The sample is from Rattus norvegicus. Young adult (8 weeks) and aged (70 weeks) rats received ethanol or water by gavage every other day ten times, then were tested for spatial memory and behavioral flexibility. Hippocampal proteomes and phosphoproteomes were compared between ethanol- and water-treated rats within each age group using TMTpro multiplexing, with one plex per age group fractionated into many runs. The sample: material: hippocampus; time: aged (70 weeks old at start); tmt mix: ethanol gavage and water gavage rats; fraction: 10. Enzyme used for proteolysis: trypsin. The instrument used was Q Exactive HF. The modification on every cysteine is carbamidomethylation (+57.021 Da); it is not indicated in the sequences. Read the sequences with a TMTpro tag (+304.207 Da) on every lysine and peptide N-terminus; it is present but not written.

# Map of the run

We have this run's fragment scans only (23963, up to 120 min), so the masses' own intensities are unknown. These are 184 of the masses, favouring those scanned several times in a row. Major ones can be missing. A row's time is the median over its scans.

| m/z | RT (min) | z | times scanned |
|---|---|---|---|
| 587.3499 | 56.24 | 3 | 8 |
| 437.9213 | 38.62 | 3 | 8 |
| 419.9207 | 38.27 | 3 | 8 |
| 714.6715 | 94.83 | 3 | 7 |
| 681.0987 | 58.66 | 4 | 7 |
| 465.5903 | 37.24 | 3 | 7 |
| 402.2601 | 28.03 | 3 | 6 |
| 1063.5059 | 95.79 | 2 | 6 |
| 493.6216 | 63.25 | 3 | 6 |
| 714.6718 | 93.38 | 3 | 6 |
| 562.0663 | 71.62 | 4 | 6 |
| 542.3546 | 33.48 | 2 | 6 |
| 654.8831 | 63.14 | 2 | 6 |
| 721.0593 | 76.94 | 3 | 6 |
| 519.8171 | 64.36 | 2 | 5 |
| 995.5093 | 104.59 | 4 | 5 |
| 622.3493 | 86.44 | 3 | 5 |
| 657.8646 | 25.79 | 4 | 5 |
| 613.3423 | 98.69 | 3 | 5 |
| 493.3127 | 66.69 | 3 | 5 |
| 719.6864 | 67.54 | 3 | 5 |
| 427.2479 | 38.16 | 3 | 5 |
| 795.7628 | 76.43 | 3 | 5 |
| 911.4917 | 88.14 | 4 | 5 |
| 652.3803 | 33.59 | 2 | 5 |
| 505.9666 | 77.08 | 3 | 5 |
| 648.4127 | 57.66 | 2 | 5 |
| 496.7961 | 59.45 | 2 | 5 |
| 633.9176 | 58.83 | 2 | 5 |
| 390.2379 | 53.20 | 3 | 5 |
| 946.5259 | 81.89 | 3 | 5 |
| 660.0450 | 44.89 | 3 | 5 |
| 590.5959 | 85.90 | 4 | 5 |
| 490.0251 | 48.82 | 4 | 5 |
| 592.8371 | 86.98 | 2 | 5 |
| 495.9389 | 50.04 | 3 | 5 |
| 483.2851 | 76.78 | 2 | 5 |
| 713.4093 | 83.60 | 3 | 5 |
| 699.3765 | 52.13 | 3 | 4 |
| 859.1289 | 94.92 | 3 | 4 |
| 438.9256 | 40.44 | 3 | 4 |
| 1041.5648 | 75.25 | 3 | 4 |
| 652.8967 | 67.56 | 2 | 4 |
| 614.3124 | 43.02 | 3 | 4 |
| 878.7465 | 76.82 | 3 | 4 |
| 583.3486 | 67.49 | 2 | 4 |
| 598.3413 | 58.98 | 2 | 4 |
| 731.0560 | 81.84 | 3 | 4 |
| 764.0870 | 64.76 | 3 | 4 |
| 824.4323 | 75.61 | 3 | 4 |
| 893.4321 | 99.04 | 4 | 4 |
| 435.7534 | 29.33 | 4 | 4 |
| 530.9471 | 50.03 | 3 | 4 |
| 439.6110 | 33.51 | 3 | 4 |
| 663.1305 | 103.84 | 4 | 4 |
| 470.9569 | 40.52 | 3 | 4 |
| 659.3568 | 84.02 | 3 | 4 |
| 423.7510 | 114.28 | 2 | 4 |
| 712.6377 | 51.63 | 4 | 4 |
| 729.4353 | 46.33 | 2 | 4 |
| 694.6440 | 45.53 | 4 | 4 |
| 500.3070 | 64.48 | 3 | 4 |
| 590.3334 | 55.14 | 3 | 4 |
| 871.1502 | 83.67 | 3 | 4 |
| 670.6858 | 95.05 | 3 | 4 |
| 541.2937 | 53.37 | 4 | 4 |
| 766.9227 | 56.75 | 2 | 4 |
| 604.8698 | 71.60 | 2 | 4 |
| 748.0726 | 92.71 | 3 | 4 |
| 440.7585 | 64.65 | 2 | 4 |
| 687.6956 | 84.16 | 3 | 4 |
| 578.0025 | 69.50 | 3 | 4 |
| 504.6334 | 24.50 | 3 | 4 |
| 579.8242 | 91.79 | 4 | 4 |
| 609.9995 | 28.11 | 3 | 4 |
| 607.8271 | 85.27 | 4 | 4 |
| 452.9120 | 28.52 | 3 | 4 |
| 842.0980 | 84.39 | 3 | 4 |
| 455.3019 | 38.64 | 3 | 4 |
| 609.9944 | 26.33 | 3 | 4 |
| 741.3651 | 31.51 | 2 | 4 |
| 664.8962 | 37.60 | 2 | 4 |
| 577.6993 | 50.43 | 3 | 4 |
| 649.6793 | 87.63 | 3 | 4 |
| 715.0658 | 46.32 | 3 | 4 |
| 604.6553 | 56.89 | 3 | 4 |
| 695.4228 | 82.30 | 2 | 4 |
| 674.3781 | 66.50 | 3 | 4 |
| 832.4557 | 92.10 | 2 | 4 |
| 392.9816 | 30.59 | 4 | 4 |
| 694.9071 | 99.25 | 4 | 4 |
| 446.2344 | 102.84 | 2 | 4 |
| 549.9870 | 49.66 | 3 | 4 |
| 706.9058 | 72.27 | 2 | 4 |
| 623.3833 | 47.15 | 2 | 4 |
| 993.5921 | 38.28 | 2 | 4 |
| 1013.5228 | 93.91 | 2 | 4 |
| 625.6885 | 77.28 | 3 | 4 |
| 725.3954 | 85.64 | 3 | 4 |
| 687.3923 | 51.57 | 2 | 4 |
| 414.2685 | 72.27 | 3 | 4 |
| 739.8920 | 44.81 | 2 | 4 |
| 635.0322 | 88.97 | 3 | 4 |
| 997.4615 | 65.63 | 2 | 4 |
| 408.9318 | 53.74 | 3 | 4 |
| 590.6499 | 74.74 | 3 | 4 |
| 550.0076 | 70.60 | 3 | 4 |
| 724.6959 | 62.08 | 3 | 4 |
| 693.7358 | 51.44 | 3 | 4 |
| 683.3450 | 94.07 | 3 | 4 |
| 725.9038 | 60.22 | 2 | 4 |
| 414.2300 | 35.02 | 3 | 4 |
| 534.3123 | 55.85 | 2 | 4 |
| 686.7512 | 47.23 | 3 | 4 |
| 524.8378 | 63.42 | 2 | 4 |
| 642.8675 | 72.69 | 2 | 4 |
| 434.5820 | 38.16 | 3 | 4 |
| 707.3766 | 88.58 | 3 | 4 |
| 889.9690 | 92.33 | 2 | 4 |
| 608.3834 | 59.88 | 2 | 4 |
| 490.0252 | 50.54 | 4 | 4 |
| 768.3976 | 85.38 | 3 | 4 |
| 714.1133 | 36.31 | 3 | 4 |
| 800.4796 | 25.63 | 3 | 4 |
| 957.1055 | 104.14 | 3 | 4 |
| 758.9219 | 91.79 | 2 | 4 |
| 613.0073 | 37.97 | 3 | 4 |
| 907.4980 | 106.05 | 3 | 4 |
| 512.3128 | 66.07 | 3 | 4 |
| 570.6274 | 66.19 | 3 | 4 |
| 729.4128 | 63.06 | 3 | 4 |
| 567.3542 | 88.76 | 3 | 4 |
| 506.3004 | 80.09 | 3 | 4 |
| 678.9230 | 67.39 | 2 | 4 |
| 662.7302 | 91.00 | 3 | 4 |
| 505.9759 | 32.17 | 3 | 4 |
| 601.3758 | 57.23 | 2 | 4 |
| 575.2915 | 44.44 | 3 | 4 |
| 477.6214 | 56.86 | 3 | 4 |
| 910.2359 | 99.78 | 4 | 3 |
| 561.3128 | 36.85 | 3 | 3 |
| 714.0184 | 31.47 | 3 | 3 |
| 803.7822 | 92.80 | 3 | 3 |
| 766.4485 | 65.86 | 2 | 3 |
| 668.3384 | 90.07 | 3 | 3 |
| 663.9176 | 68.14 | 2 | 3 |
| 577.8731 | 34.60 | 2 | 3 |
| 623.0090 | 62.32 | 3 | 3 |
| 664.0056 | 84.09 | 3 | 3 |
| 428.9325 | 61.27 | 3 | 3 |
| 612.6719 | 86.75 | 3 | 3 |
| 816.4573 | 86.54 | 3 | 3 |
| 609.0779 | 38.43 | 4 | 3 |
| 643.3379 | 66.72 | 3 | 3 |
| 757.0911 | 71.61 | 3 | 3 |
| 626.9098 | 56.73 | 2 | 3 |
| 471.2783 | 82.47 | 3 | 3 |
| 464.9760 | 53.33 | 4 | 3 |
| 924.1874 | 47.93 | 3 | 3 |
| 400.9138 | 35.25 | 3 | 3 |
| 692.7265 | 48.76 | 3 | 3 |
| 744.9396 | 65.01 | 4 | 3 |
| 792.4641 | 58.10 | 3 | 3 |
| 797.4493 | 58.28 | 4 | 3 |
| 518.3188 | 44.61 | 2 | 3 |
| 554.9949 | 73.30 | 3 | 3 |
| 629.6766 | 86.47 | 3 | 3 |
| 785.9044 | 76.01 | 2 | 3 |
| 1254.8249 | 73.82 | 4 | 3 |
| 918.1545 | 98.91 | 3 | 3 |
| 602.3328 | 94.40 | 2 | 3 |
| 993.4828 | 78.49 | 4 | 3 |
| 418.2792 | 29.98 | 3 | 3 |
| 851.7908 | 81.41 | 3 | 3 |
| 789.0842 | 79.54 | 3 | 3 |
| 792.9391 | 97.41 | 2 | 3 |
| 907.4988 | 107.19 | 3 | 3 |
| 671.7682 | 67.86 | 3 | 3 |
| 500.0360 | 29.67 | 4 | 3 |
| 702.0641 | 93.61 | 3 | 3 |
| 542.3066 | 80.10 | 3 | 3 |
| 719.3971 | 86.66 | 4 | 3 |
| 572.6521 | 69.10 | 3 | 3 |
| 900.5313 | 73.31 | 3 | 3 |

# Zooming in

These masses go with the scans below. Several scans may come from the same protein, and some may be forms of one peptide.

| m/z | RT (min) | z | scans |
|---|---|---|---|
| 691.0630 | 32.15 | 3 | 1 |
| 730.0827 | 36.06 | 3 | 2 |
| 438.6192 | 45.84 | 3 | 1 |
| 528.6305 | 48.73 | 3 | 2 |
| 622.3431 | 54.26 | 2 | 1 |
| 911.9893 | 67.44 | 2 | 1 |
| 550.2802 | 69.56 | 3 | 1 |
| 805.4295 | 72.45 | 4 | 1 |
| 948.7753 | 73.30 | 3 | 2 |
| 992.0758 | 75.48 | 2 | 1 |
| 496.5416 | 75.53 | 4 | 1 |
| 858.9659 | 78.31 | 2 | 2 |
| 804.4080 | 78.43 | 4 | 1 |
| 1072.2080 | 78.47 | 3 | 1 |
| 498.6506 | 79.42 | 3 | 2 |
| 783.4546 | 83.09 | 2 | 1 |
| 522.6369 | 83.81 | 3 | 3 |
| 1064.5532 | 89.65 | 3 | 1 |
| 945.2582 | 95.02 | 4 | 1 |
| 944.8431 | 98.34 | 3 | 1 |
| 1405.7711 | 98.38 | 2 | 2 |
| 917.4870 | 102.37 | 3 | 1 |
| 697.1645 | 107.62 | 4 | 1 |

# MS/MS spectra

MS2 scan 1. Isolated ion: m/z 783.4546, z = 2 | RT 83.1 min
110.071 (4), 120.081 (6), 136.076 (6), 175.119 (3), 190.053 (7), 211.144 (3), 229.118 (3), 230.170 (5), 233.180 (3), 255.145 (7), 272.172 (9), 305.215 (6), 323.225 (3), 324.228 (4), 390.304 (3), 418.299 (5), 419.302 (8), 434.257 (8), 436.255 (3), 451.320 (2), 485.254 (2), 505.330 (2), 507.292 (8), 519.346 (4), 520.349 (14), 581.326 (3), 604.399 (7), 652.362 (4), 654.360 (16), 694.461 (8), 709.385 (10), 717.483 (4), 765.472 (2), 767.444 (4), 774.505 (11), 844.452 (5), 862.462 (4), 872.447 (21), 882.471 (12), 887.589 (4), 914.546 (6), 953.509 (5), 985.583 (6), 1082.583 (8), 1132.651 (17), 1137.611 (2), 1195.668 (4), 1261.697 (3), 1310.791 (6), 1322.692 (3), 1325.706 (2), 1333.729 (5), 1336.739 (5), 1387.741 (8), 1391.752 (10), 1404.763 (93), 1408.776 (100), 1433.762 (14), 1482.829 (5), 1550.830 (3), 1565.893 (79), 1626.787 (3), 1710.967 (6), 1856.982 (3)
Ion assignments:
- 1565.893: precursor
- 872.447: b5
- 1132.651: y10
- 709.385: b4
- 272.172: y2
- 1082.583: b7
- 434.257: b1
- 694.461: y6
- 255.145: y2-17
- 985.583: y9
- 914.546: y8
- 120.081: imm. F
- 136.076: imm. Y
- 305.215: tag ion
- 844.452: a5
- 1195.668: b8
- 652.362: b3
- 581.326: b2
- 175.119: y1
Proposed sequence: EFAGYPLLVPR
ID confidence: very high
Could also be: nothing close
Source protein: RCG59981 (Elfn2, A6HSL8)

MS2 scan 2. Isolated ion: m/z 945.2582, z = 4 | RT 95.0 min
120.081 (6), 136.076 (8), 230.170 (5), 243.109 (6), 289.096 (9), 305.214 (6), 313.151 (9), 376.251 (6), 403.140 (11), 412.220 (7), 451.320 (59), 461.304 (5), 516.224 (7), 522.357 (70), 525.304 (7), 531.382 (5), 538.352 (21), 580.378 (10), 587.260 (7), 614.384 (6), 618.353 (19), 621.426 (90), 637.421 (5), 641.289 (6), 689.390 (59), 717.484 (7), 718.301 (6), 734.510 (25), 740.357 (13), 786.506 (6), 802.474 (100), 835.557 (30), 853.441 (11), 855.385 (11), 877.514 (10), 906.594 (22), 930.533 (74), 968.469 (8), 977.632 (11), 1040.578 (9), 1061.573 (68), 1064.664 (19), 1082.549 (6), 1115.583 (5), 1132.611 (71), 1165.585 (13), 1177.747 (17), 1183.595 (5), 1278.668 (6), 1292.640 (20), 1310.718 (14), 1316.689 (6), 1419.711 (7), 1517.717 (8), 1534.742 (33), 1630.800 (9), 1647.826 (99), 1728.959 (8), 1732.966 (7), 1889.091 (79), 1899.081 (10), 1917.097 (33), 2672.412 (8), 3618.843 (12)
Ion assignments:
- 802.474: b5
- 1647.826: b12
- 621.426: y3
- 930.533: b6
- 1132.611: b8
- 522.357: y2
- 1061.573: b7
- 451.320: y1
- 689.390: b4
- 1534.742: b11
- 1917.097: y17
- 835.557: y5
- 734.510: y4
- 906.594: y6
- 1292.640: b9
- 1064.664: y8
- 618.353: b3
- 1177.747: y9
- 977.632: y7
- 403.140: CQN internal
- 580.378: y9-18^2+
- 1899.081: y17-18
- 1630.800: b12-17
- 313.151: PSQ internal
- 289.096: CQ internal
- 1517.717: b11-17
- 412.220: PSQV internal
- 516.224: CQNL internal
- 525.304: PSQVL internal
- 717.484: y4-17
- 305.214: tag ion
- 376.251: b1
- 243.109: NQ internal
- 1115.583: b8-17
Proposed sequence: ANQAIQMACQNLVDPGSSPSQVLSAATIVAK
ID confidence: very high
Could also be: nothing close
Source protein: Talin 2 (Tln2, D3ZA84)

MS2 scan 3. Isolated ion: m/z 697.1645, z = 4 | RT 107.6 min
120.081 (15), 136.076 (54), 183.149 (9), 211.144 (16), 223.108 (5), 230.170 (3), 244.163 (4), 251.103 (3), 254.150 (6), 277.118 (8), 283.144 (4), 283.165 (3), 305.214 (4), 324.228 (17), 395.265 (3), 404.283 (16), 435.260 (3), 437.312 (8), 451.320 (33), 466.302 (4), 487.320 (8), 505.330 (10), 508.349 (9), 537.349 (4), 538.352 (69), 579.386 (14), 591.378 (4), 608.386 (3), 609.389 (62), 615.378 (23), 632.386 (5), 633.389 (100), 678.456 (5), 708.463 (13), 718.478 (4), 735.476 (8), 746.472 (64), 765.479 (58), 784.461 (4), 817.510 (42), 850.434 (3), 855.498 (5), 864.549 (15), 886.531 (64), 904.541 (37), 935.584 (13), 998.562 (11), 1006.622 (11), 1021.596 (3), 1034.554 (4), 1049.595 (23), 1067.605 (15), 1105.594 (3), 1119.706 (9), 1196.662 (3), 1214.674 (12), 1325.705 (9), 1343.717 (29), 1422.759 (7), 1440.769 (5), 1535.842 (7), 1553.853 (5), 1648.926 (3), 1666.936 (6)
Ion assignments:
- 633.389: b3
- 538.352: y2
- 886.531: b6-18
- 746.472: b4
- 609.389: y3
- 765.479: y5
- 136.076: imm. Y
- 817.510: b5
- 904.541: b6
- 451.320: y1
- 1343.717: b9
- 1049.595: b7-18
- 615.378: b3-18
- 324.228: PLI internal
- 211.144: PL internal
- 404.283: b1
- 120.081: imm. F
- 864.549: y6
- 1067.605: b7
- 579.386: PLILAA internal
- 708.463: y4
- 935.584: y7
- 1214.674: b8
- 1006.622: y8
- 505.330: b2
- 1325.705: b9-18
- 183.149: PL-28 internal
- 508.349: PLILA internal
- 1119.706: y9
- 277.118: FE internal
- 437.312: PLIL internal
- 487.320: b2-18
- 1535.842: b11-18
- 1422.759: b10-18
- 1666.936: b12
- 1553.853: b11
- 223.108: SY-28 internal
- 1440.769: b10
- 305.214: tag ion
- 591.378: y3-18
- 718.478: a4
- 608.386: y10-17^2+
- 251.103: SY internal
- 1196.662: b8-18
- 1648.926: b12-18
Proposed sequence: VTQLASYFEPLILAAVGVASK
ID confidence: very high
Could also be: nothing close
Source protein: Talin 2 (Tln2, D3ZA84)

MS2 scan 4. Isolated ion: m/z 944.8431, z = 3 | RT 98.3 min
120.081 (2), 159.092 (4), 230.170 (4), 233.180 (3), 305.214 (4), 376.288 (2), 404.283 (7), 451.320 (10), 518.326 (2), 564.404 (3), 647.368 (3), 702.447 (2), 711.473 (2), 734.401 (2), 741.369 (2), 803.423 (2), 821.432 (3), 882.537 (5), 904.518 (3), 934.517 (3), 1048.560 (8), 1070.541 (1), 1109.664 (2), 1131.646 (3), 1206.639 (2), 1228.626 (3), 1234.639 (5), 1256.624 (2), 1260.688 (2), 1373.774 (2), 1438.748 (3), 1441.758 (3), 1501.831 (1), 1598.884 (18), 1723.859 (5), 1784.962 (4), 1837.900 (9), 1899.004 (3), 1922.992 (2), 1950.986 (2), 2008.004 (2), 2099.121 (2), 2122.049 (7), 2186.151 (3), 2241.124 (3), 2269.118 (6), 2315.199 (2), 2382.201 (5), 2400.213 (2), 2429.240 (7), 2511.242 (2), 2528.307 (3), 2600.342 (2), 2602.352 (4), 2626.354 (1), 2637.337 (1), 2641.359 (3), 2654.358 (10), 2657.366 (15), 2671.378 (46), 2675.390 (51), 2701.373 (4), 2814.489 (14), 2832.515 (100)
Ion assignments:
- 2832.515: precursor
- 1598.884: y11
- 451.320: y1
- 1837.900: b13
- 1048.560: b7
- 2122.049: b16
- 2429.240: y18
- 404.283: b1
- 2269.118: b17
- 1723.859: b12
- 882.537: y5
- 2382.201: b18
- 1234.639: b8
- 159.092: imm. W
- 1784.962: y12
- 305.214: tag ion
- 647.368: b3
- 821.432: b5
- 2186.151: y16
- 564.404: y2
- 2241.124: a17
- 934.517: b6
- 1899.004: y13
- 376.288: a1
- 711.473: y3
- 1922.992: a14
- 1260.688: y8
- 2099.121: y15
- 1206.639: a8
- 734.401: b4
- 518.326: b2
- 2008.004: b15
- 1950.986: b14
- 120.081: imm. F
- 803.423: b5-18
- 1373.774: y9
- 1109.664: y7
- 2315.199: y17
- 1501.831: y10
Proposed sequence: VNESSLNWPQLENIGNFIK and a sodium ion in place of a proton (+21.982 Da), position not fixed by the fragments
ID confidence: high
Could also be: nothing close
Source protein: Calponin-3 (Cnn3, P37397)

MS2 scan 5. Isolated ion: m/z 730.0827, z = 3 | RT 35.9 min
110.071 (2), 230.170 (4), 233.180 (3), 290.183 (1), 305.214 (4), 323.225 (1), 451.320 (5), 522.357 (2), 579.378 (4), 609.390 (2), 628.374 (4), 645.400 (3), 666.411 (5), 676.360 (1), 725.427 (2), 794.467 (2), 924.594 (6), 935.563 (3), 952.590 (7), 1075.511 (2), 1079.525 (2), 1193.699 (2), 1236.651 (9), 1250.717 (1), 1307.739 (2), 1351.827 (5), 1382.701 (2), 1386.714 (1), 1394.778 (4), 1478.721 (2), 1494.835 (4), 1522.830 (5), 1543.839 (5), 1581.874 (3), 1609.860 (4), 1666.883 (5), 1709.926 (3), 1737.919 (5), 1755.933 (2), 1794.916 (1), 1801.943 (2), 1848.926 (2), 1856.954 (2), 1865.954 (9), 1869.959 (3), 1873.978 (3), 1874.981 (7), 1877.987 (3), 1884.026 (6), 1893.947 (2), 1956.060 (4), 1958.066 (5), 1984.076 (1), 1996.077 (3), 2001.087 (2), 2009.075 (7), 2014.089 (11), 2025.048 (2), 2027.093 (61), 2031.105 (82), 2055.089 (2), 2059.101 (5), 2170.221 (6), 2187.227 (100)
Ion assignments:
- 1236.651: y11
- 952.590: b6
- 924.594: a6
- 1666.883: b15
- 666.411: y4
- 1522.830: b13
- 1737.919: b16
- 1543.839: y14
- 451.320: y1
- 1494.835: a13
- 1394.778: b12
- 579.378: y3
- 628.374: b3-17
- 1609.860: b14
- 305.214: tag ion
- 1709.926: a16
- 645.400: b3
- 935.563: b6-17
- 1581.874: a14
- 1193.699: b9
- 1307.739: b11
- 725.427: b4-17
- 522.357: y2
- 794.467: y5
- 1250.717: b10
Proposed sequence: PSRPPLPGSGGSQSGAK
ID confidence: very high
Could also be: nothing close
Source protein: Protein phosphatase methylesterase 1 (Ppme1, Q4FZT2)

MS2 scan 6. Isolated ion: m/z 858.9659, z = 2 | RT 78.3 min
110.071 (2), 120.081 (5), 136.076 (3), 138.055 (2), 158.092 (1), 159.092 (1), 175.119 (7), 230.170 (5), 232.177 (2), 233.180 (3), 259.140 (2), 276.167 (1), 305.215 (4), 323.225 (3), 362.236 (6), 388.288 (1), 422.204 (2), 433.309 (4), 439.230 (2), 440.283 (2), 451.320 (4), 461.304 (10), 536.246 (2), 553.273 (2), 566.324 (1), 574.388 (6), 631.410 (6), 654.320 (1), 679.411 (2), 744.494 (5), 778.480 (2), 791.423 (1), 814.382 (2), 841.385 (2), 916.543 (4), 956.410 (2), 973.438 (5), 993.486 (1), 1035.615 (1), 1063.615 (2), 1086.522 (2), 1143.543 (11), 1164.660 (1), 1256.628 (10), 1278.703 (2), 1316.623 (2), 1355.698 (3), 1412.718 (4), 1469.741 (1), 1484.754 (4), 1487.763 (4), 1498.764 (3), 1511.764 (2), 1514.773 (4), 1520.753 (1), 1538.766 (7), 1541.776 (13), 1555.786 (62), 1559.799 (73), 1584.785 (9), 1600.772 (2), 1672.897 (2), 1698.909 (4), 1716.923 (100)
Ion assignments:
- 1716.923: precursor
- 1143.543: y10
- 1256.628: y11
- 461.304: b2
- 175.119: y1
- 362.236: b1
- 574.388: b3
- 631.410: b4
- 120.081: imm. F
- 973.438: y8
- 744.494: b5
- 916.543: b7
- 305.215: tag ion
- 433.309: a2
- 1355.698: y12
- 136.076: imm. Y
- 536.246: y4-17
- 1086.522: y9
- 1063.615: b8
- 553.273: y4
- 259.140: y2-17
- 439.230: y3
- 1278.703: b10
- 422.204: y3-17
- 841.385: y7-17
- 956.410: y8-17
- 1164.660: b9
- 654.320: y5
- 276.167: y2
- 1035.615: a8
- 158.092: y1-17
Proposed sequence: GVLGIDGFTNYTR
ID confidence: very high
Could also be: nothing close
Source protein: Phosphoinositide phospholipase C (Plch2, A0A8I6GE85)

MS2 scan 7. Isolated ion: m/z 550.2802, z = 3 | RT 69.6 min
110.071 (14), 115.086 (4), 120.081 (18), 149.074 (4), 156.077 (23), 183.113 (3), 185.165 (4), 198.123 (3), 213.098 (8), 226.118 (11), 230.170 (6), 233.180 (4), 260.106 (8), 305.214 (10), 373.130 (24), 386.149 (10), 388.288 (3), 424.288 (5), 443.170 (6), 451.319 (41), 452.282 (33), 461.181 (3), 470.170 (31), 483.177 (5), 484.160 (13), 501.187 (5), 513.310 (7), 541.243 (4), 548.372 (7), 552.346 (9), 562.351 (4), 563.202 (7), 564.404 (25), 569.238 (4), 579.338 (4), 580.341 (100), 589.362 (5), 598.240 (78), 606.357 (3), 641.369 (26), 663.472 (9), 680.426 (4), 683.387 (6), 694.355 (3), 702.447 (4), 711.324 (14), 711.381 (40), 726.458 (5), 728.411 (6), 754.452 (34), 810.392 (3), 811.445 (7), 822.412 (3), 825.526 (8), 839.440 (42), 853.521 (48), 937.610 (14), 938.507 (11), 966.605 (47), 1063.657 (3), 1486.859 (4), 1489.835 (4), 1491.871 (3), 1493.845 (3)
Ion assignments:
- 580.341: b2
- 598.240: y5
- 839.440: b4
- 711.381: b3
- 452.282: b1
- 373.130: y3
- 156.077: y1
- 120.081: imm. F
- 711.324: y6
- 110.071: imm. H
- 484.160: y4-17
- 938.507: b5
- 226.118: PQ internal
- 305.214: tag ion
- 386.149: PQC internal
- 552.346: a2
- 213.098: y2
- 260.106: QM internal
- 811.445: a4
- 683.387: a3
- 443.170: PQCG internal
- 483.177: y4-18
- 501.187: y4
- 424.288: a1
- 694.355: b3-17
- 810.392: y7
- 198.123: PQ-28 internal
- 822.412: b4-17
Proposed sequence: FQMQVLPQCGH
ID confidence: very high
Could also be: nothing close
Source protein: Protein phosphatase methylesterase 1 (Ppme1, Q4FZT2)

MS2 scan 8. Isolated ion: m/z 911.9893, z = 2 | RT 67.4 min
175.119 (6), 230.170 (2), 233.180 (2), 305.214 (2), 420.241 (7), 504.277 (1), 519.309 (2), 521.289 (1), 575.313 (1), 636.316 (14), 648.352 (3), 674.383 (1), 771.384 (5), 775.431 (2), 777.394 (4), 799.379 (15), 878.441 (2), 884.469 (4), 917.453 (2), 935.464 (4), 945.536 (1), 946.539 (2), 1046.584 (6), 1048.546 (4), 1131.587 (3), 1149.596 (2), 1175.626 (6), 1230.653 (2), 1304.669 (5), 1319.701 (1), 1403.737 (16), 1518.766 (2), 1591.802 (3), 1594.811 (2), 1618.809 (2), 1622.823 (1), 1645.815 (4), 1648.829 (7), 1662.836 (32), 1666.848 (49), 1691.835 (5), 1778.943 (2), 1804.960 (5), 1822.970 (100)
Ion assignments:
- 1822.970: precursor
- 1403.737: y13
- 420.241: b1
- 175.119: y1
- 1046.584: y10
- 1175.626: y11
- 1304.669: y12
- 935.464: b6
- 1048.546: b7
- 777.394: b4
- 1131.587: b8-18
- 648.352: b3
- 1149.596: b8
- 1230.653: b9-18
- 878.441: b5
- 775.431: y7
- 519.309: b2
- 917.453: b6-18
- 305.214: tag ion
- 945.536: y9
- 575.313: y5
- 1319.701: b10
- 504.277: y4
- 674.383: y6
Proposed sequence: DVEETGITVASLER
ID confidence: very high
Could also be: nothing close
Source protein: Zinc finger CCCH domain-containing protein 15 (Zc3h15, Q6U6G5)

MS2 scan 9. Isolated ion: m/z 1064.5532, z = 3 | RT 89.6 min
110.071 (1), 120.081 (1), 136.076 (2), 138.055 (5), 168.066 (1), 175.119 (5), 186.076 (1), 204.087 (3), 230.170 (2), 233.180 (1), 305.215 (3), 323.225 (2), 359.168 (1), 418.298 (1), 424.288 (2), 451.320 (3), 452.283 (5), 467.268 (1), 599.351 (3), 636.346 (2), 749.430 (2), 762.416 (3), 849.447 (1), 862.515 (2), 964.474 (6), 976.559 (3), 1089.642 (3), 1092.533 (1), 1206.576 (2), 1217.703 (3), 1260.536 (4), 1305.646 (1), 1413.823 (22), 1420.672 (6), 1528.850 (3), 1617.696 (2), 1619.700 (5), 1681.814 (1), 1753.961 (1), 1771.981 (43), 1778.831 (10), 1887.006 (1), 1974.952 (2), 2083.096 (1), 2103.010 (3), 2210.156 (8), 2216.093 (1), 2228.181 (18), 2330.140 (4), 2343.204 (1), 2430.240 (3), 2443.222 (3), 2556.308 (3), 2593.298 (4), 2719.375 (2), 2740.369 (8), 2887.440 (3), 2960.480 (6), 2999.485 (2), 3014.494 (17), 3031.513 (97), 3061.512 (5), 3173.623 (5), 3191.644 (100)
Ion assignments:
- 3191.644: precursor
- 1771.981: y15
- 1413.823: y12
- 2228.181: y19
- 1778.831: b12
- 2740.369: y23
- 2210.156: y19-18
- 964.474: b5
- 1420.672: b9
- 452.283: b1
- 175.119: y1
- 2330.140: b17
- 2593.298: y22
- 2443.222: b18
- 1089.642: y9
- 2103.010: b15
- 762.416: b3
- 2430.240: y21
- 599.351: b2
- 1528.850: y13
- 1217.703: y10
- 2556.308: b19
- 305.215: tag ion
- 976.559: y8
- 636.346: y5
- 136.076: imm. Y
- 749.430: y6
- 1974.952: b14
- 1206.576: b7
- 2719.375: b20
- 424.288: a1
- 862.515: y7
- 2343.204: y20
- 2216.093: b16
- 1305.646: b8
- 1753.961: y15-18
- 359.168: DSR internal
- 849.447: b4
- 2083.096: y18-17
- 120.081: imm. F
- 1887.006: y16
- 1092.533: b6
Proposed sequence: FFYSDQNVDSRDPVQLNLLYVQAR
ID confidence: very high
Could also be: nothing close
Source protein: Talin 2 (Tln2, D3ZA84)

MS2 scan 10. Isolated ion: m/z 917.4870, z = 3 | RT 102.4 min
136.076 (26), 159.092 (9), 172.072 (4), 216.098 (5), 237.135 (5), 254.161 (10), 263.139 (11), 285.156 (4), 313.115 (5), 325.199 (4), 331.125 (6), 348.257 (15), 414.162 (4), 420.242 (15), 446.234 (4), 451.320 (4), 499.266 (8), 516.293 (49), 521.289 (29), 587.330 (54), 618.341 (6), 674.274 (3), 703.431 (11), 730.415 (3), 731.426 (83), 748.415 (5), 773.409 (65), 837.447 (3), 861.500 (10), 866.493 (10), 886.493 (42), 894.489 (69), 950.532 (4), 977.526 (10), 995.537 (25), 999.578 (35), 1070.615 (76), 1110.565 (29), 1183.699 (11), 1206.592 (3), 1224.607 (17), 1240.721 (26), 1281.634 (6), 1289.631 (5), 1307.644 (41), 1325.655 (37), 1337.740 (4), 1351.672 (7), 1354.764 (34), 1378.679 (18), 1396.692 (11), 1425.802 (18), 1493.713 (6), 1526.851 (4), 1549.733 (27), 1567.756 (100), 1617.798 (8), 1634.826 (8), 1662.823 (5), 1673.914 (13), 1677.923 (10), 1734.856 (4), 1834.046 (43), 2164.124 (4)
Ion assignments:
- 1567.756: b12
- 731.426: b4
- 1070.615: y9
- 894.489: b5
- 773.409: y6
- 587.330: y5
- 516.293: y4
- 886.493: y7
- 1307.644: b9-18
- 1325.655: b9
- 999.578: y8
- 1354.764: y12
- 1110.565: b7
- 521.289: b2
- 1549.733: b12-18
- 1240.721: y11
- 136.076: imm. Y
- 995.537: b6
- 1378.679: b10-18
- 1425.802: y13
- 1224.607: b8
- 420.242: b1
- 703.431: a4
- 1396.692: b10
- 263.139: y2
- 1183.699: y10
- 977.526: b6-18
- 866.493: a5
- 254.161: PR internal
- 159.092: imm. W
- 499.266: y4-17
- 1493.713: b11-17
- 331.125: TDN internal
- 618.341: b3
- 1662.823: b13-18
- 216.098: NT internal
- 313.115: TDN-18 internal
- 1526.851: y14
- 1734.856: b14-17
- 1337.740: y12-17
- 2164.124: b17
- 172.072: NG internal
- 325.199: APR internal
- 285.156: NGI internal
- 1206.592: b8-18
Proposed sequence: DTPLYTDNTANGIALLWAPRPF
ID confidence: very high
Could also be: nothing close
Source protein: Pre-mRNA-processing-splicing factor 8 (Prpf8, G3V6H2)

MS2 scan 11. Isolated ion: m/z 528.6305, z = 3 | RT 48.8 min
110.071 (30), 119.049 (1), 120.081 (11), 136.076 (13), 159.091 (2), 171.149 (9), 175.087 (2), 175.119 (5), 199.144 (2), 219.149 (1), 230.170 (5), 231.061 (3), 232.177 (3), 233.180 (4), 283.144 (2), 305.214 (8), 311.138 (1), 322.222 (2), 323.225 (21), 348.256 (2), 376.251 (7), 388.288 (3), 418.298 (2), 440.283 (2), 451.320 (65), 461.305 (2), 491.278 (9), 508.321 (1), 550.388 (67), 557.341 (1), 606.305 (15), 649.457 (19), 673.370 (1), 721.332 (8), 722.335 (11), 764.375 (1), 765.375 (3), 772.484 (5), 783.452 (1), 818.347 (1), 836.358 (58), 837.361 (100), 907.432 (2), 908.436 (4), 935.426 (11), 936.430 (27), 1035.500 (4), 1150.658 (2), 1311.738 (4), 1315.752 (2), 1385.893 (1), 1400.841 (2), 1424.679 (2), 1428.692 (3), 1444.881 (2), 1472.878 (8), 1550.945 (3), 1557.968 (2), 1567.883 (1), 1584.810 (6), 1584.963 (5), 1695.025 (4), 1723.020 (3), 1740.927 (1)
Ion assignments:
- 550.388: y2
- 451.320: y1
- 836.358: b5
- 649.457: y3
- 606.305: b3
- 935.426: b6
- 491.278: b2
- 171.149: VV-28 internal
- 305.214: tag ion
- 721.332: b4
- 376.251: b1
- 231.061: DD internal
- 907.432: a6
- 199.144: VV internal
- 348.256: a1
- 818.347: b5-18
Proposed sequence: ADDDDVVVK
ID confidence: very high
Could also be: nothing close
Source protein: Talin 2 (Tln2, D3ZA84)

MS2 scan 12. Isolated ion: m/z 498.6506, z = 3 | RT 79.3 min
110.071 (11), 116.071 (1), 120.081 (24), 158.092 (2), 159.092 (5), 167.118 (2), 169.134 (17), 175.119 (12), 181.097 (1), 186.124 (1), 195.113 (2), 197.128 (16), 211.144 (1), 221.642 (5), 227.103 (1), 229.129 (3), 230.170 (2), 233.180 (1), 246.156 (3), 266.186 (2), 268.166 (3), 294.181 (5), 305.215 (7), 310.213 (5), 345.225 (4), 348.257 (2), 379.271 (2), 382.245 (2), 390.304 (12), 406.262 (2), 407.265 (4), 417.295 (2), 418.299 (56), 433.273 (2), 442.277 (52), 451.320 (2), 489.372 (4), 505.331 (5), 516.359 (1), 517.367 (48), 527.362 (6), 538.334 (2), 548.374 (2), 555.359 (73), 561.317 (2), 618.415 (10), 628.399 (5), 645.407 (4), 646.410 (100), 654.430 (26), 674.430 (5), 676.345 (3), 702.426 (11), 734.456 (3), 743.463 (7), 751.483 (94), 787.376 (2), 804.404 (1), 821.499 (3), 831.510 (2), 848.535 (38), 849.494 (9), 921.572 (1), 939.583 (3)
Ion assignments:
- 646.410: b3
- 751.483: y7
- 555.359: y5
- 418.299: b1
- 442.277: y4
- 517.367: b2
- 848.535: y8
- 654.430: y6
- 169.134: PV-28 internal
- 197.128: PV internal
- 175.119: y1
- 390.304: a1
- 618.415: a3
- 305.215: tag ion
- 743.463: b4
- 310.213: PVL internal
- 221.642: y4^2+
- 294.181: PPV internal
- 628.399: b3-18
- 407.265: PPVL internal
- 489.372: a2
- 345.225: y3
- 229.129: y2-17
- 268.166: PVA internal
- 939.583: b6
- 246.156: y2
- 734.456: y7-17
- 538.334: y5-17
- 158.092: y1-17
- 195.113: PP internal
- 831.510: y8-17
- 167.118: PP-28 internal
- 227.103: EP internal
- 211.144: LP internal
- 921.572: b6-18
Proposed sequence: LVEPPVLPVAR
ID confidence: very high
Could also be: nothing close
Source protein: RCG59981 (Elfn2, A6HSL8)

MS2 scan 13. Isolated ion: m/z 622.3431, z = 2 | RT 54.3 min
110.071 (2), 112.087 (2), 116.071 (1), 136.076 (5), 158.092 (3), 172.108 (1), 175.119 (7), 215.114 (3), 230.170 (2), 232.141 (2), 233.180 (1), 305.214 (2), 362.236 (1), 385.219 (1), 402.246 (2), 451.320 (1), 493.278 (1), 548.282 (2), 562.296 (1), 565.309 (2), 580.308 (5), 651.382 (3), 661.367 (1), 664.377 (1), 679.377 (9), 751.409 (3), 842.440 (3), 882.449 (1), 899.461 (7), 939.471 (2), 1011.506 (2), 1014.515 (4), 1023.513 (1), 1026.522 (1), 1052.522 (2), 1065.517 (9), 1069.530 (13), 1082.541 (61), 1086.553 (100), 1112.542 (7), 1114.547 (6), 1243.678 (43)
Ion assignments:
- 1243.678: precursor
- 679.377: b4
- 899.461: b6
- 175.119: y1
- 136.076: imm. Y
- 580.308: b3
- 842.440: b5
- 158.092: y1-17
- 215.114: y2-17
- 651.382: a4
- 751.409: y7
- 565.309: y5
- 402.246: y4
- 112.087: imm. R-17
- 548.282: y5-17
- 232.141: y2
- 305.214: tag ion
- 493.278: b2
- 664.377: y6
- 385.219: y4-17
- 882.449: y8
- 362.236: b1
- 562.296: b3-18
- 661.367: b4-18
Proposed sequence: GMSVYGLGR
ID confidence: very high
Could also be: nothing close
Source protein: Calponin-3 (Cnn3, P37397)

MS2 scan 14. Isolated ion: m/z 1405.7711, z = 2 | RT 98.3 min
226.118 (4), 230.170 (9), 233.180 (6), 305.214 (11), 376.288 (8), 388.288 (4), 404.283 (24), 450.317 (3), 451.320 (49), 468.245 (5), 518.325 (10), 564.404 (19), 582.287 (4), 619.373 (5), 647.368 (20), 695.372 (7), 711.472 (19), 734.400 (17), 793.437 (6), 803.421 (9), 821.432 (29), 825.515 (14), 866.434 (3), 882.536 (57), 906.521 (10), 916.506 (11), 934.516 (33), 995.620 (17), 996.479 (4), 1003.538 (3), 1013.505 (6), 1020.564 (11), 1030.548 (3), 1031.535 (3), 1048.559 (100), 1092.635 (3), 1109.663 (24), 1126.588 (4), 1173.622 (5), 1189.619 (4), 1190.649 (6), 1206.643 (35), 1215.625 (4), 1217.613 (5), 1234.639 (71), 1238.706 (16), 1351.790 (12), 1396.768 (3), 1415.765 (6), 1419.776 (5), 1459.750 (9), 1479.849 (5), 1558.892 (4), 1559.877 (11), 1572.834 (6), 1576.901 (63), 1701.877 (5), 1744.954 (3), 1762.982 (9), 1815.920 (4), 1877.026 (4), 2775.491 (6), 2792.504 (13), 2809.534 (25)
Relative to scan 4, this peptide measures about 21.98 Da lighter. Shared peaks include that scan's b6, b7, b8, y1, y2, y3, y5 and y7. Moved by the same mass: that scan's b12 to 1701.877, b13 to 1815.920, y8 to 1238.706, y9 to 1351.790, y10 to 1479.849.
Ion assignments:
- 1048.559: b7
- 1234.639: b8
- 1576.901: y11
- 882.536: y5
- 451.320: y1
- 1206.643: a8
- 934.516: b6
- 821.432: b5
- 404.283: b1
- 1109.663: y7
- 647.368: b3
- 711.472: y3
- 564.404: y2
- 734.400: b4
- 995.620: y6
- 1238.706: y8
- 825.515: y4
- 1351.790: y9
- 1559.877: y11-17
- 1020.564: a7
- 916.506: b6-18
- 305.214: tag ion
- 906.521: a6
- 518.325: b2
- 1459.750: b10
- 1762.982: y12
- 803.421: b5-18
- 376.288: a1
- 695.372: PQLENI internal
- 793.437: a5
- 1572.834: b11
- 1701.877: b12
- 1217.613: b8-17
- 468.245: PQLE internal
- 619.373: a3
- 1479.849: y10
- 582.287: PQLEN internal
- 1877.026: y13
- 226.118: PQ internal
- 1815.920: b13
- 1558.892: y11-18
- 1031.535: b7-17
- 1396.768: precursor-18^2+
- 1092.635: y7-17
- 1030.548: b7-18
Proposed sequence: VNESSLNWPQLENIGNFIK
ID confidence: very high
Could also be: nothing close
Source protein: Calponin-3 (Cnn3, P37397)

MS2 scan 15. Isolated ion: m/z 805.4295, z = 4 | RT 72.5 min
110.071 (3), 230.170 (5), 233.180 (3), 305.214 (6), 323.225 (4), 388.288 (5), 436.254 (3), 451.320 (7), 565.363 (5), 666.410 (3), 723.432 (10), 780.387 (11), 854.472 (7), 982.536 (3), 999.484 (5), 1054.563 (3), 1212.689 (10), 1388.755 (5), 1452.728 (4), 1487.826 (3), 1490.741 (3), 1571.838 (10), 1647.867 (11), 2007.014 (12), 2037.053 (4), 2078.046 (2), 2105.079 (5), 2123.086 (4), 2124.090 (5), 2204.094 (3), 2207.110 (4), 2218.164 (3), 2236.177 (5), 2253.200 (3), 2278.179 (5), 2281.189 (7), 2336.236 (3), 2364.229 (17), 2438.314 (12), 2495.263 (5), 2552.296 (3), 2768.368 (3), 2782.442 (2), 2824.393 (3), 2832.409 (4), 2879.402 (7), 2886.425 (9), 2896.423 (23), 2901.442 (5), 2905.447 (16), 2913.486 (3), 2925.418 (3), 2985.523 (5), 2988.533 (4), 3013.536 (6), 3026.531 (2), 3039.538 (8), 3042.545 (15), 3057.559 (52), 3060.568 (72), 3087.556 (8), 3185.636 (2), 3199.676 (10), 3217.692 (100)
Ion assignments: nothing assigned
Proposed sequence: none found

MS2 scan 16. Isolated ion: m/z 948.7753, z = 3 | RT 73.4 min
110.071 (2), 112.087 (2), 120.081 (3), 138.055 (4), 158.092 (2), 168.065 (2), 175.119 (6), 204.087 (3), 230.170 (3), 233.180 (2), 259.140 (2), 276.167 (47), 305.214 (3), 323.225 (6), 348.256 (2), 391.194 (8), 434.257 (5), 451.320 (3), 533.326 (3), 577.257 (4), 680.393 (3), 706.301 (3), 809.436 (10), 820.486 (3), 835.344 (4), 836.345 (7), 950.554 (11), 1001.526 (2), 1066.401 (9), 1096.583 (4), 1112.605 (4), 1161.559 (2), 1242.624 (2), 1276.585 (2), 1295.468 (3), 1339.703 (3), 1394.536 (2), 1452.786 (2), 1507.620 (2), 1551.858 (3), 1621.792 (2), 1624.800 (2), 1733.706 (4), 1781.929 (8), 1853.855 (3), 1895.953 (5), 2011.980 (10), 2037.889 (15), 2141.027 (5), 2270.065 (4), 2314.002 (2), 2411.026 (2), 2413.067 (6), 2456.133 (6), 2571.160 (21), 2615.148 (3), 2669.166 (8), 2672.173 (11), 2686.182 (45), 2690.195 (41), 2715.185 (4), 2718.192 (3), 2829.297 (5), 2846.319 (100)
Ion assignments:
- 276.167: y2
- 809.436: b4
- 391.194: y3
- 175.119: y1
- 434.257: b1
- 577.257: y5
- 1112.605: b6
- 835.344: y7
- 120.081: imm. F
- 680.393: b3
- 533.326: b2
- 706.301: y6
- 305.214: tag ion
- 259.140: y2-17
- 112.087: imm. R-17
- 158.092: y1-17
Proposed sequence: EVFEFRPELVNDDDEEADDTR
ID confidence: very high
Could also be: nothing close
Source protein: Zinc finger CCCH domain-containing protein 15 (Zc3h15, Q6U6G5)

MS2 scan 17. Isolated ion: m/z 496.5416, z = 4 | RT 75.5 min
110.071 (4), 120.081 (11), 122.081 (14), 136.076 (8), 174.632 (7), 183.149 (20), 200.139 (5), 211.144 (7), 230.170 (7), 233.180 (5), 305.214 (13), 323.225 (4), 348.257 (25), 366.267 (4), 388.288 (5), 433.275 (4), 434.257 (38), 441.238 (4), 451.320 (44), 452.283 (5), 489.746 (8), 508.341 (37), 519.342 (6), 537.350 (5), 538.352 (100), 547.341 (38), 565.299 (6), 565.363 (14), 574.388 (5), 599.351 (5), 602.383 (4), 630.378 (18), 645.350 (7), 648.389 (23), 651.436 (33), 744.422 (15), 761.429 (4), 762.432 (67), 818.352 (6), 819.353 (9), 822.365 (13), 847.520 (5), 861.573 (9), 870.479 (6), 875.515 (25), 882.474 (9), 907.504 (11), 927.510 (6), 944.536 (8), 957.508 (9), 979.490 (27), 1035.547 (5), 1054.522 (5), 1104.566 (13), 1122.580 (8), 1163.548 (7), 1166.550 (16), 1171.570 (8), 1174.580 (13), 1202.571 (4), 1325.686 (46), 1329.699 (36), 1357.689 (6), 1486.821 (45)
Ion assignments:
- 538.352: y2
- 762.432: b4
- 451.320: y1
- 434.257: b1
- 547.341: b2
- 651.436: y3
- 875.515: b5
- 648.389: b3
- 183.149: PI-28 internal
- 630.378: b3-18
- 744.422: b4-18
- 305.214: tag ion
- 1104.566: b7-18
- 861.573: y5
- 1122.580: b7
- 211.144: PI internal
- 519.342: a2
- 1035.547: b6
- 847.520: a5
Proposed sequence: ELTNICSPIISK
ID confidence: very high
Could also be: nothing close
Source protein: Heat shock 70 kDa protein 4 (Hspa4, O88600)

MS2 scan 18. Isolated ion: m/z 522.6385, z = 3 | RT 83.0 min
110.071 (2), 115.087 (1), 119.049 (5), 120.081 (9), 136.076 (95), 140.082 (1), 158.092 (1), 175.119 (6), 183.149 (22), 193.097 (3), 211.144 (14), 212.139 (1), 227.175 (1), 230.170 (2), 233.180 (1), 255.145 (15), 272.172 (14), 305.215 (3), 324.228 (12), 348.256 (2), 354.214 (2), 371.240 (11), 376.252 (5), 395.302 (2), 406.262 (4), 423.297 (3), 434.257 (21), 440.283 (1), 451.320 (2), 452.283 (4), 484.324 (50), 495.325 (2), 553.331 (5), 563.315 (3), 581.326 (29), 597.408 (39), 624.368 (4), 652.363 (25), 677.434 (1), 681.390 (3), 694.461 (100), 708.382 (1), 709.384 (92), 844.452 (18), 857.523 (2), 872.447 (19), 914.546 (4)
The same neutral mass as scan 1, at another charge and at about the same time. Shared peaks include that scan's b2, b3, b4, b5, y1, y2, y6 and y8.
Ion assignments:
- 694.461: y6
- 136.076: imm. Y
- 709.384: b4
- 484.324: y4
- 597.408: y5
- 581.326: b2
- 652.363: b3
- 183.149: PL-28 internal
- 434.257: b1
- 872.447: b5
- 844.452: a5
- 255.145: y2-17
- 211.144: PL internal
- 272.172: y2
- 324.228: PLL internal
- 371.240: y3
- 120.081: imm. F
- 175.119: y1
- 553.331: a2
- 914.546: y8
- 624.368: a3
- 406.262: a1
- 305.215: tag ion
- 681.390: a4
- 423.297: PLLV internal
- 563.315: b2-18
- 354.214: y3-17
- 857.523: y7
- 227.175: LL internal
- 677.434: y6-17
- 158.092: y1-17
Proposed sequence: EFAGYPLLVPR
ID confidence: very high
Could also be: nothing close
Source protein: RCG59981 (Elfn2, A6HSL8)

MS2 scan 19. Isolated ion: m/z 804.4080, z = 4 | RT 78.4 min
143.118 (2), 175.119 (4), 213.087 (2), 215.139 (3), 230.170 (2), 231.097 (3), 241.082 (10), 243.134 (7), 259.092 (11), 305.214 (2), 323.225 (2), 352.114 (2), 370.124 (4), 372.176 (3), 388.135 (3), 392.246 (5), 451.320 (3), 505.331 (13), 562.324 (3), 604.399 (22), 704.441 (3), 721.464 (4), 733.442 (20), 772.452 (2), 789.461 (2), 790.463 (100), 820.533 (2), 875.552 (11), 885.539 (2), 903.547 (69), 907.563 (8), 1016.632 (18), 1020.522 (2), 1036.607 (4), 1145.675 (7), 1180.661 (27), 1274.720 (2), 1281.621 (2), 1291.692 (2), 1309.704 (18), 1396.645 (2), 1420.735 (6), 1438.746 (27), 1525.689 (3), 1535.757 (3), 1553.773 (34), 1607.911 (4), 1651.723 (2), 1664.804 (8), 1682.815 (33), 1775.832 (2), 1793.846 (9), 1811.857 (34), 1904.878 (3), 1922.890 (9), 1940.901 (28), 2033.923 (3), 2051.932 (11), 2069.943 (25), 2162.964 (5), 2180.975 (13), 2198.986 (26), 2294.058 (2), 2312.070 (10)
Ion assignments:
- 790.463: b5
- 903.547: b6
- 1811.857: y13
- 1553.773: y11
- 1682.815: y12
- 1940.901: y14
- 1180.661: y8
- 1438.746: y10
- 2198.986: y16
- 2069.943: y15
- 604.399: b3
- 733.442: b4
- 1016.632: b7
- 1309.704: y9
- 505.331: b2
- 2180.975: y16-18
- 875.552: a6
- 2051.932: y15-18
- 259.092: EE internal
- 2312.070: y17
- 241.082: EE-18 internal
- 1922.890: y14-18
- 1793.846: y13-18
- 1664.804: y12-18
- 907.563: y5
- 243.134: IE internal
- 1145.675: b8
- 1420.735: y10-18
- 392.246: b1
- 370.124: EEE-18 internal
- 721.464: y3
- 1036.607: y6
- 175.119: y1
- 215.139: IE-28 internal
- 388.135: EEE internal
- 231.097: EE-28 internal
- 372.176: IEE internal
- 1535.757: y11-18
- 704.441: y3-17
- 562.324: y7^2+
- 2294.058: y17-18
- 772.452: b5-18
- 885.539: b6-18
- 820.533: y4
- 1291.692: y9-18
- 305.214: tag ion
- 1274.720: b9
Proposed sequence: SIVEGIIEEEEEDEEGSESVNKR
ID confidence: very high
Could also be: nothing close
Source protein: Protein phosphatase methylesterase 1 (Ppme1, Q4FZT2)

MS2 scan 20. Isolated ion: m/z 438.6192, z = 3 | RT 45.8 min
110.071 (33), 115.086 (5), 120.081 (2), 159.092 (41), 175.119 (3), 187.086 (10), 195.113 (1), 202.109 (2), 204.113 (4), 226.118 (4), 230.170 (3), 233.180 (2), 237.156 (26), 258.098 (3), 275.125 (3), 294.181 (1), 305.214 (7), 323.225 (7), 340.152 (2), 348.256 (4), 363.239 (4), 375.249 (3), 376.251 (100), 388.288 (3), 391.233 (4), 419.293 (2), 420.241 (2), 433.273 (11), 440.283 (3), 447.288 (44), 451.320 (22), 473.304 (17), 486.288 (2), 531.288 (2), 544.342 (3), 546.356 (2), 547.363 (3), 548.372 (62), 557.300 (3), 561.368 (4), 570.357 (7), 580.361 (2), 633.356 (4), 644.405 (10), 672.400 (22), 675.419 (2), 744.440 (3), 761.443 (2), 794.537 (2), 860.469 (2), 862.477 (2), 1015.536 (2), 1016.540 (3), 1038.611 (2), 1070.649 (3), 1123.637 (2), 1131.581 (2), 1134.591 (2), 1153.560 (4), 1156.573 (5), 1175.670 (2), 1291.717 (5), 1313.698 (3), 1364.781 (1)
Ion assignments:
- 376.251: b1
- 548.372: y2
- 451.320: y1
- 473.304: b2
- 570.357: b3
- 305.214: tag ion
- 348.256: a1
- 391.233: PPPV internal
- 294.181: PPV internal
Proposed sequence: APPPVPK
ID confidence: very high
Could also be: nothing close
Source protein: Disks large-associated protein 1 (Dlgap1, P97836)

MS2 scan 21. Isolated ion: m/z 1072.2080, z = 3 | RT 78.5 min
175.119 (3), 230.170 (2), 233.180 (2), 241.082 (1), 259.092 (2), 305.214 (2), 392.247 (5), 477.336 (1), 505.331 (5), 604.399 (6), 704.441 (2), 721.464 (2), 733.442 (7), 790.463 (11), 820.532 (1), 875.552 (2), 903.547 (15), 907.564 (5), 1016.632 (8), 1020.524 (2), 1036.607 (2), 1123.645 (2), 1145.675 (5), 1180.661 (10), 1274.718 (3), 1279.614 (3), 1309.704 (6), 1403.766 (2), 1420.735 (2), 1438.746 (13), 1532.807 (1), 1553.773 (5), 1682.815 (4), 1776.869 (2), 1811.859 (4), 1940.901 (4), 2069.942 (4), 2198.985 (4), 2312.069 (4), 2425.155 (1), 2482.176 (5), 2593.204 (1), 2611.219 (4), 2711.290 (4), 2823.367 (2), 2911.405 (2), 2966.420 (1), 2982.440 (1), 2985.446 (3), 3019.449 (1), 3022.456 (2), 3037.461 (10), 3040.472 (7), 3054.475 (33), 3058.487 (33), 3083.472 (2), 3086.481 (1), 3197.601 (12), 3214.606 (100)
Same neutral mass as scan 19, in a different charge state and at about the same time. Shared peaks include scan 19's y10, y11, y12, y13, y14, y15, y16 and y17.
Ion assignments:
- 3214.606: precursor
- 903.547: b6
- 1438.746: y10
- 790.463: b5
- 1180.661: y8
- 1016.632: b7
- 733.442: b4
- 604.399: b3
- 1309.704: y9
- 2482.176: y19
- 1553.773: y11
- 907.564: y5
- 505.331: b2
- 392.247: b1
- 1145.675: b8
- 1682.815: y12
- 2312.069: y17
- 2611.219: y20
- 2198.985: y16
- 2069.942: y15
- 1811.859: y13
- 1940.901: y14
- 1274.718: b9
- 175.119: y1
- 875.552: a6
- 721.464: y3
- 1776.869: b13
- 2823.367: y22
- 1123.645: y7
- 1420.735: y10-18
- 1403.766: b10
- 305.214: tag ion
- 704.441: y3-17
- 1036.607: y6
- 259.092: EE internal
- 2593.204: y20-18
- 1532.807: b11
- 820.532: y4
- 477.336: a2
- 2425.155: y18
- 241.082: EE-18 internal
Proposed sequence: SIVEGIIEEEEEDEEGSESVNKR
ID confidence: very high
Could also be: nothing close
Source protein: Protein phosphatase methylesterase 1 (Ppme1, Q4FZT2)

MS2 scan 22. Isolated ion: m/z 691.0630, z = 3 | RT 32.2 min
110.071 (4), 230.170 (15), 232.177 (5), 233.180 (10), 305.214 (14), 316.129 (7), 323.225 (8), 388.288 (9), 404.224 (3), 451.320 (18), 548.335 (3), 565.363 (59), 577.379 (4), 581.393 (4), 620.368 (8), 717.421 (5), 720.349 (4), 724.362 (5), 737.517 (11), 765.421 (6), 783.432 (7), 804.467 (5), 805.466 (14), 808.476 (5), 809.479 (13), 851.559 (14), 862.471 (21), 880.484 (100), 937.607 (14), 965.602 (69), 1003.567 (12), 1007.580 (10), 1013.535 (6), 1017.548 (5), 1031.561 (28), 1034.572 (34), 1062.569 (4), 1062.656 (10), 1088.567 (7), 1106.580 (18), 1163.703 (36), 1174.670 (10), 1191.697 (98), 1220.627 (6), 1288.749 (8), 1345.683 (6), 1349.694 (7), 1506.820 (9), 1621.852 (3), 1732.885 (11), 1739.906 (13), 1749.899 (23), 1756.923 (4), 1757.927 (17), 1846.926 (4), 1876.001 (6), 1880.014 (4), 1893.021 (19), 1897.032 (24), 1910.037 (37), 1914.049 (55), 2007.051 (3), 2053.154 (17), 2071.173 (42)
Ion assignments:
- 880.484: y4
- 1191.697: b5
- 965.602: b3
- 565.363: y2
- 2071.173: precursor
- 1163.703: a5
- 862.471: y4-18
- 451.320: y1
- 1106.580: y6
- 937.607: a3
- 851.559: b2
- 305.214: tag ion
- 737.517: b1
- 1062.656: b4
- 1174.670: b5-17
- 1506.820: b7
- 1288.749: b6
- 316.129: PW[Dioxidation] internal
- 783.432: y3
- 1088.567: y6-18
- 765.421: y3-18
- 1220.627: y7
- 548.335: y2-17
Proposed sequence: KNNPEPW[Dioxidation]NK
ID confidence: high
Could also be: nothing close
Source protein: Cytochrome c oxidase subunit NDUFA4 (Ndufa4, A6IDY9)

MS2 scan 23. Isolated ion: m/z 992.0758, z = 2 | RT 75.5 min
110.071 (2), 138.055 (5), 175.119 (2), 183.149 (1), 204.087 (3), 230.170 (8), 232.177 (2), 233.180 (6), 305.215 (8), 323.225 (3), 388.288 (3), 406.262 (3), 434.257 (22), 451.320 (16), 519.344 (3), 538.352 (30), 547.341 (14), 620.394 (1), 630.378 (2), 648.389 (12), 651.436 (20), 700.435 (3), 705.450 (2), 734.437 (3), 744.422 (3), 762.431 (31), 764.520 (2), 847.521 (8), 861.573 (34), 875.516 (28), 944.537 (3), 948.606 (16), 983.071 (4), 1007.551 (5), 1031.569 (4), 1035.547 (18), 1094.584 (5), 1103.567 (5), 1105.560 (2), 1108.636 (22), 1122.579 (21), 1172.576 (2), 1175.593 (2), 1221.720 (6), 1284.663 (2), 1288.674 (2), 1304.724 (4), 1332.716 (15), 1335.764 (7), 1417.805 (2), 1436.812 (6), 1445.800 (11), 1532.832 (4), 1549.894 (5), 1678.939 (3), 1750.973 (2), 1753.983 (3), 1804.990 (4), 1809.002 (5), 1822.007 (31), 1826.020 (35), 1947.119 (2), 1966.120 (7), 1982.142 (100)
Same neutral mass as scan 17, in a different charge state and at about the same time. Recurring here: that scan's b4, b5, b6, b7, y1, y2, y3 and y5.
Ion assignments:
- 861.573: y5
- 762.431: b4
- 538.352: y2
- 875.516: b5
- 1108.636: y7
- 434.257: b1
- 1122.579: b7
- 651.436: y3
- 1035.547: b6
- 948.606: y6
- 451.320: y1
- 1332.716: b9
- 547.341: b2
- 648.389: b3
- 1445.800: b10
- 847.521: a5
- 305.215: tag ion
- 1335.764: y9
- 1221.720: y8
- 1436.812: y10
- 1007.551: a6
- 1549.894: y11
- 1094.584: a7
- 983.071: precursor-18^2+
- 1532.832: b11
- 1304.724: a9
- 406.262: a1
- 519.344: a2
- 734.437: a4
- 744.422: b4-18
- 1417.805: a10
- 1105.560: b7-17
- 630.378: b3-18
- 764.520: y4
- 620.394: a3
Proposed sequence: ELTNICSPIISK
ID confidence: very high
Could also be: nothing close
Source protein: Heat shock 70 kDa protein 4 (Hspa4, O88600)

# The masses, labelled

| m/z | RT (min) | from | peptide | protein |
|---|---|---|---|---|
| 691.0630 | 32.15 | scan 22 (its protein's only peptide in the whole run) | KNNPEPW[Dioxidation]NK | Ndufa4 (rests on one peptide) |
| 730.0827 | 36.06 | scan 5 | PSRPPLPGSGGSQSGAK | Ppme1 |
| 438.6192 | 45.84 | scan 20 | APPPVPK | Dlgap1 |
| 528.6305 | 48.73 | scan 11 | ADDDDVVVK | Tln2 |
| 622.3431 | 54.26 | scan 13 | GMSVYGLGR | Cnn3 |
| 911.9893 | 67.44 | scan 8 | DVEETGITVASLER | Zc3h15 |
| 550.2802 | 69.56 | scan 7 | FQMQVLPQCGH | Ppme1 |
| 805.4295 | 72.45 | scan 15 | unlabelled | - |
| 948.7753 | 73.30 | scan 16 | EVFEFRPELVNDDDEEADDTR | Zc3h15 |
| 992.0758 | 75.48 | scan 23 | ELTNICSPIISK | Hspa4 |
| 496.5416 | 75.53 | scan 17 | ELTNICSPIISK | Hspa4 |
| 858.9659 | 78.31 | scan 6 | GVLGIDGFTNYTR | Plch2 |
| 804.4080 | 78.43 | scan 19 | SIVEGIIEEEEEDEEGSESVNKR | Ppme1 |
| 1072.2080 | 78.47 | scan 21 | SIVEGIIEEEEEDEEGSESVNKR | Ppme1 |
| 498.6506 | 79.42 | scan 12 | LVEPPVLPVAR | Elfn2 |
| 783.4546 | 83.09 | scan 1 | EFAGYPLLVPR | Elfn2 |
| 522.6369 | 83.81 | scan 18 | EFAGYPLLVPR | Elfn2 |
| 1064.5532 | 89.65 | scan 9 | FFYSDQNVDSRDPVQLNLLYVQAR | Tln2 |
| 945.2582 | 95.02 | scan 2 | ANQAIQMACQNLVDPGSSPSQVLSAATIVAK | Tln2 |
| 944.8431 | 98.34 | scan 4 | VNESSLNWPQLENIGNFIK with a sodium ion in place of a proton (+21.982 Da); the site is not settled | Cnn3 |
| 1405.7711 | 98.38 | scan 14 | VNESSLNWPQLENIGNFIK | Cnn3 |
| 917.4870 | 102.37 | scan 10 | DTPLYTDNTANGIALLWAPRPF | Prpf8 |
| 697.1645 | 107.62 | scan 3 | VTQLASYFEPLILAAVGVASK | Tln2 |

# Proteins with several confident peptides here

- Scans 1, 12 and 18: 2 peptides of RCG59981 (Elfn2, A6HSL8). These scans cover residues 220-230 and 459-469 of its 881 residues.
- Scans 2, 3, 9 and 11: 4 peptides of Talin 2 (Tln2, D3ZA84). These scans cover residues 201-224, 1474-1504, 1735-1755 and 2500-2508 of its 2559 residues.
- Scans 4, 13 and 14: 2 peptides of Calponin-3 (Cnn3, P37397). These scans cover residues 73-91 and 257-265 of its 330 residues.
- Scans 5, 7, 19 and 21: 3 peptides of Protein phosphatase methylesterase 1 (Ppme1, Q4FZT2). These scans cover residues 14-30, 249-271 and 339-349 of its 386 residues.
- Scans 8 and 16: 2 peptides of Zinc finger CCCH domain-containing protein 15 (Zc3h15, Q6U6G5). These scans cover residues 293-313 and 341-354 of its 426 residues.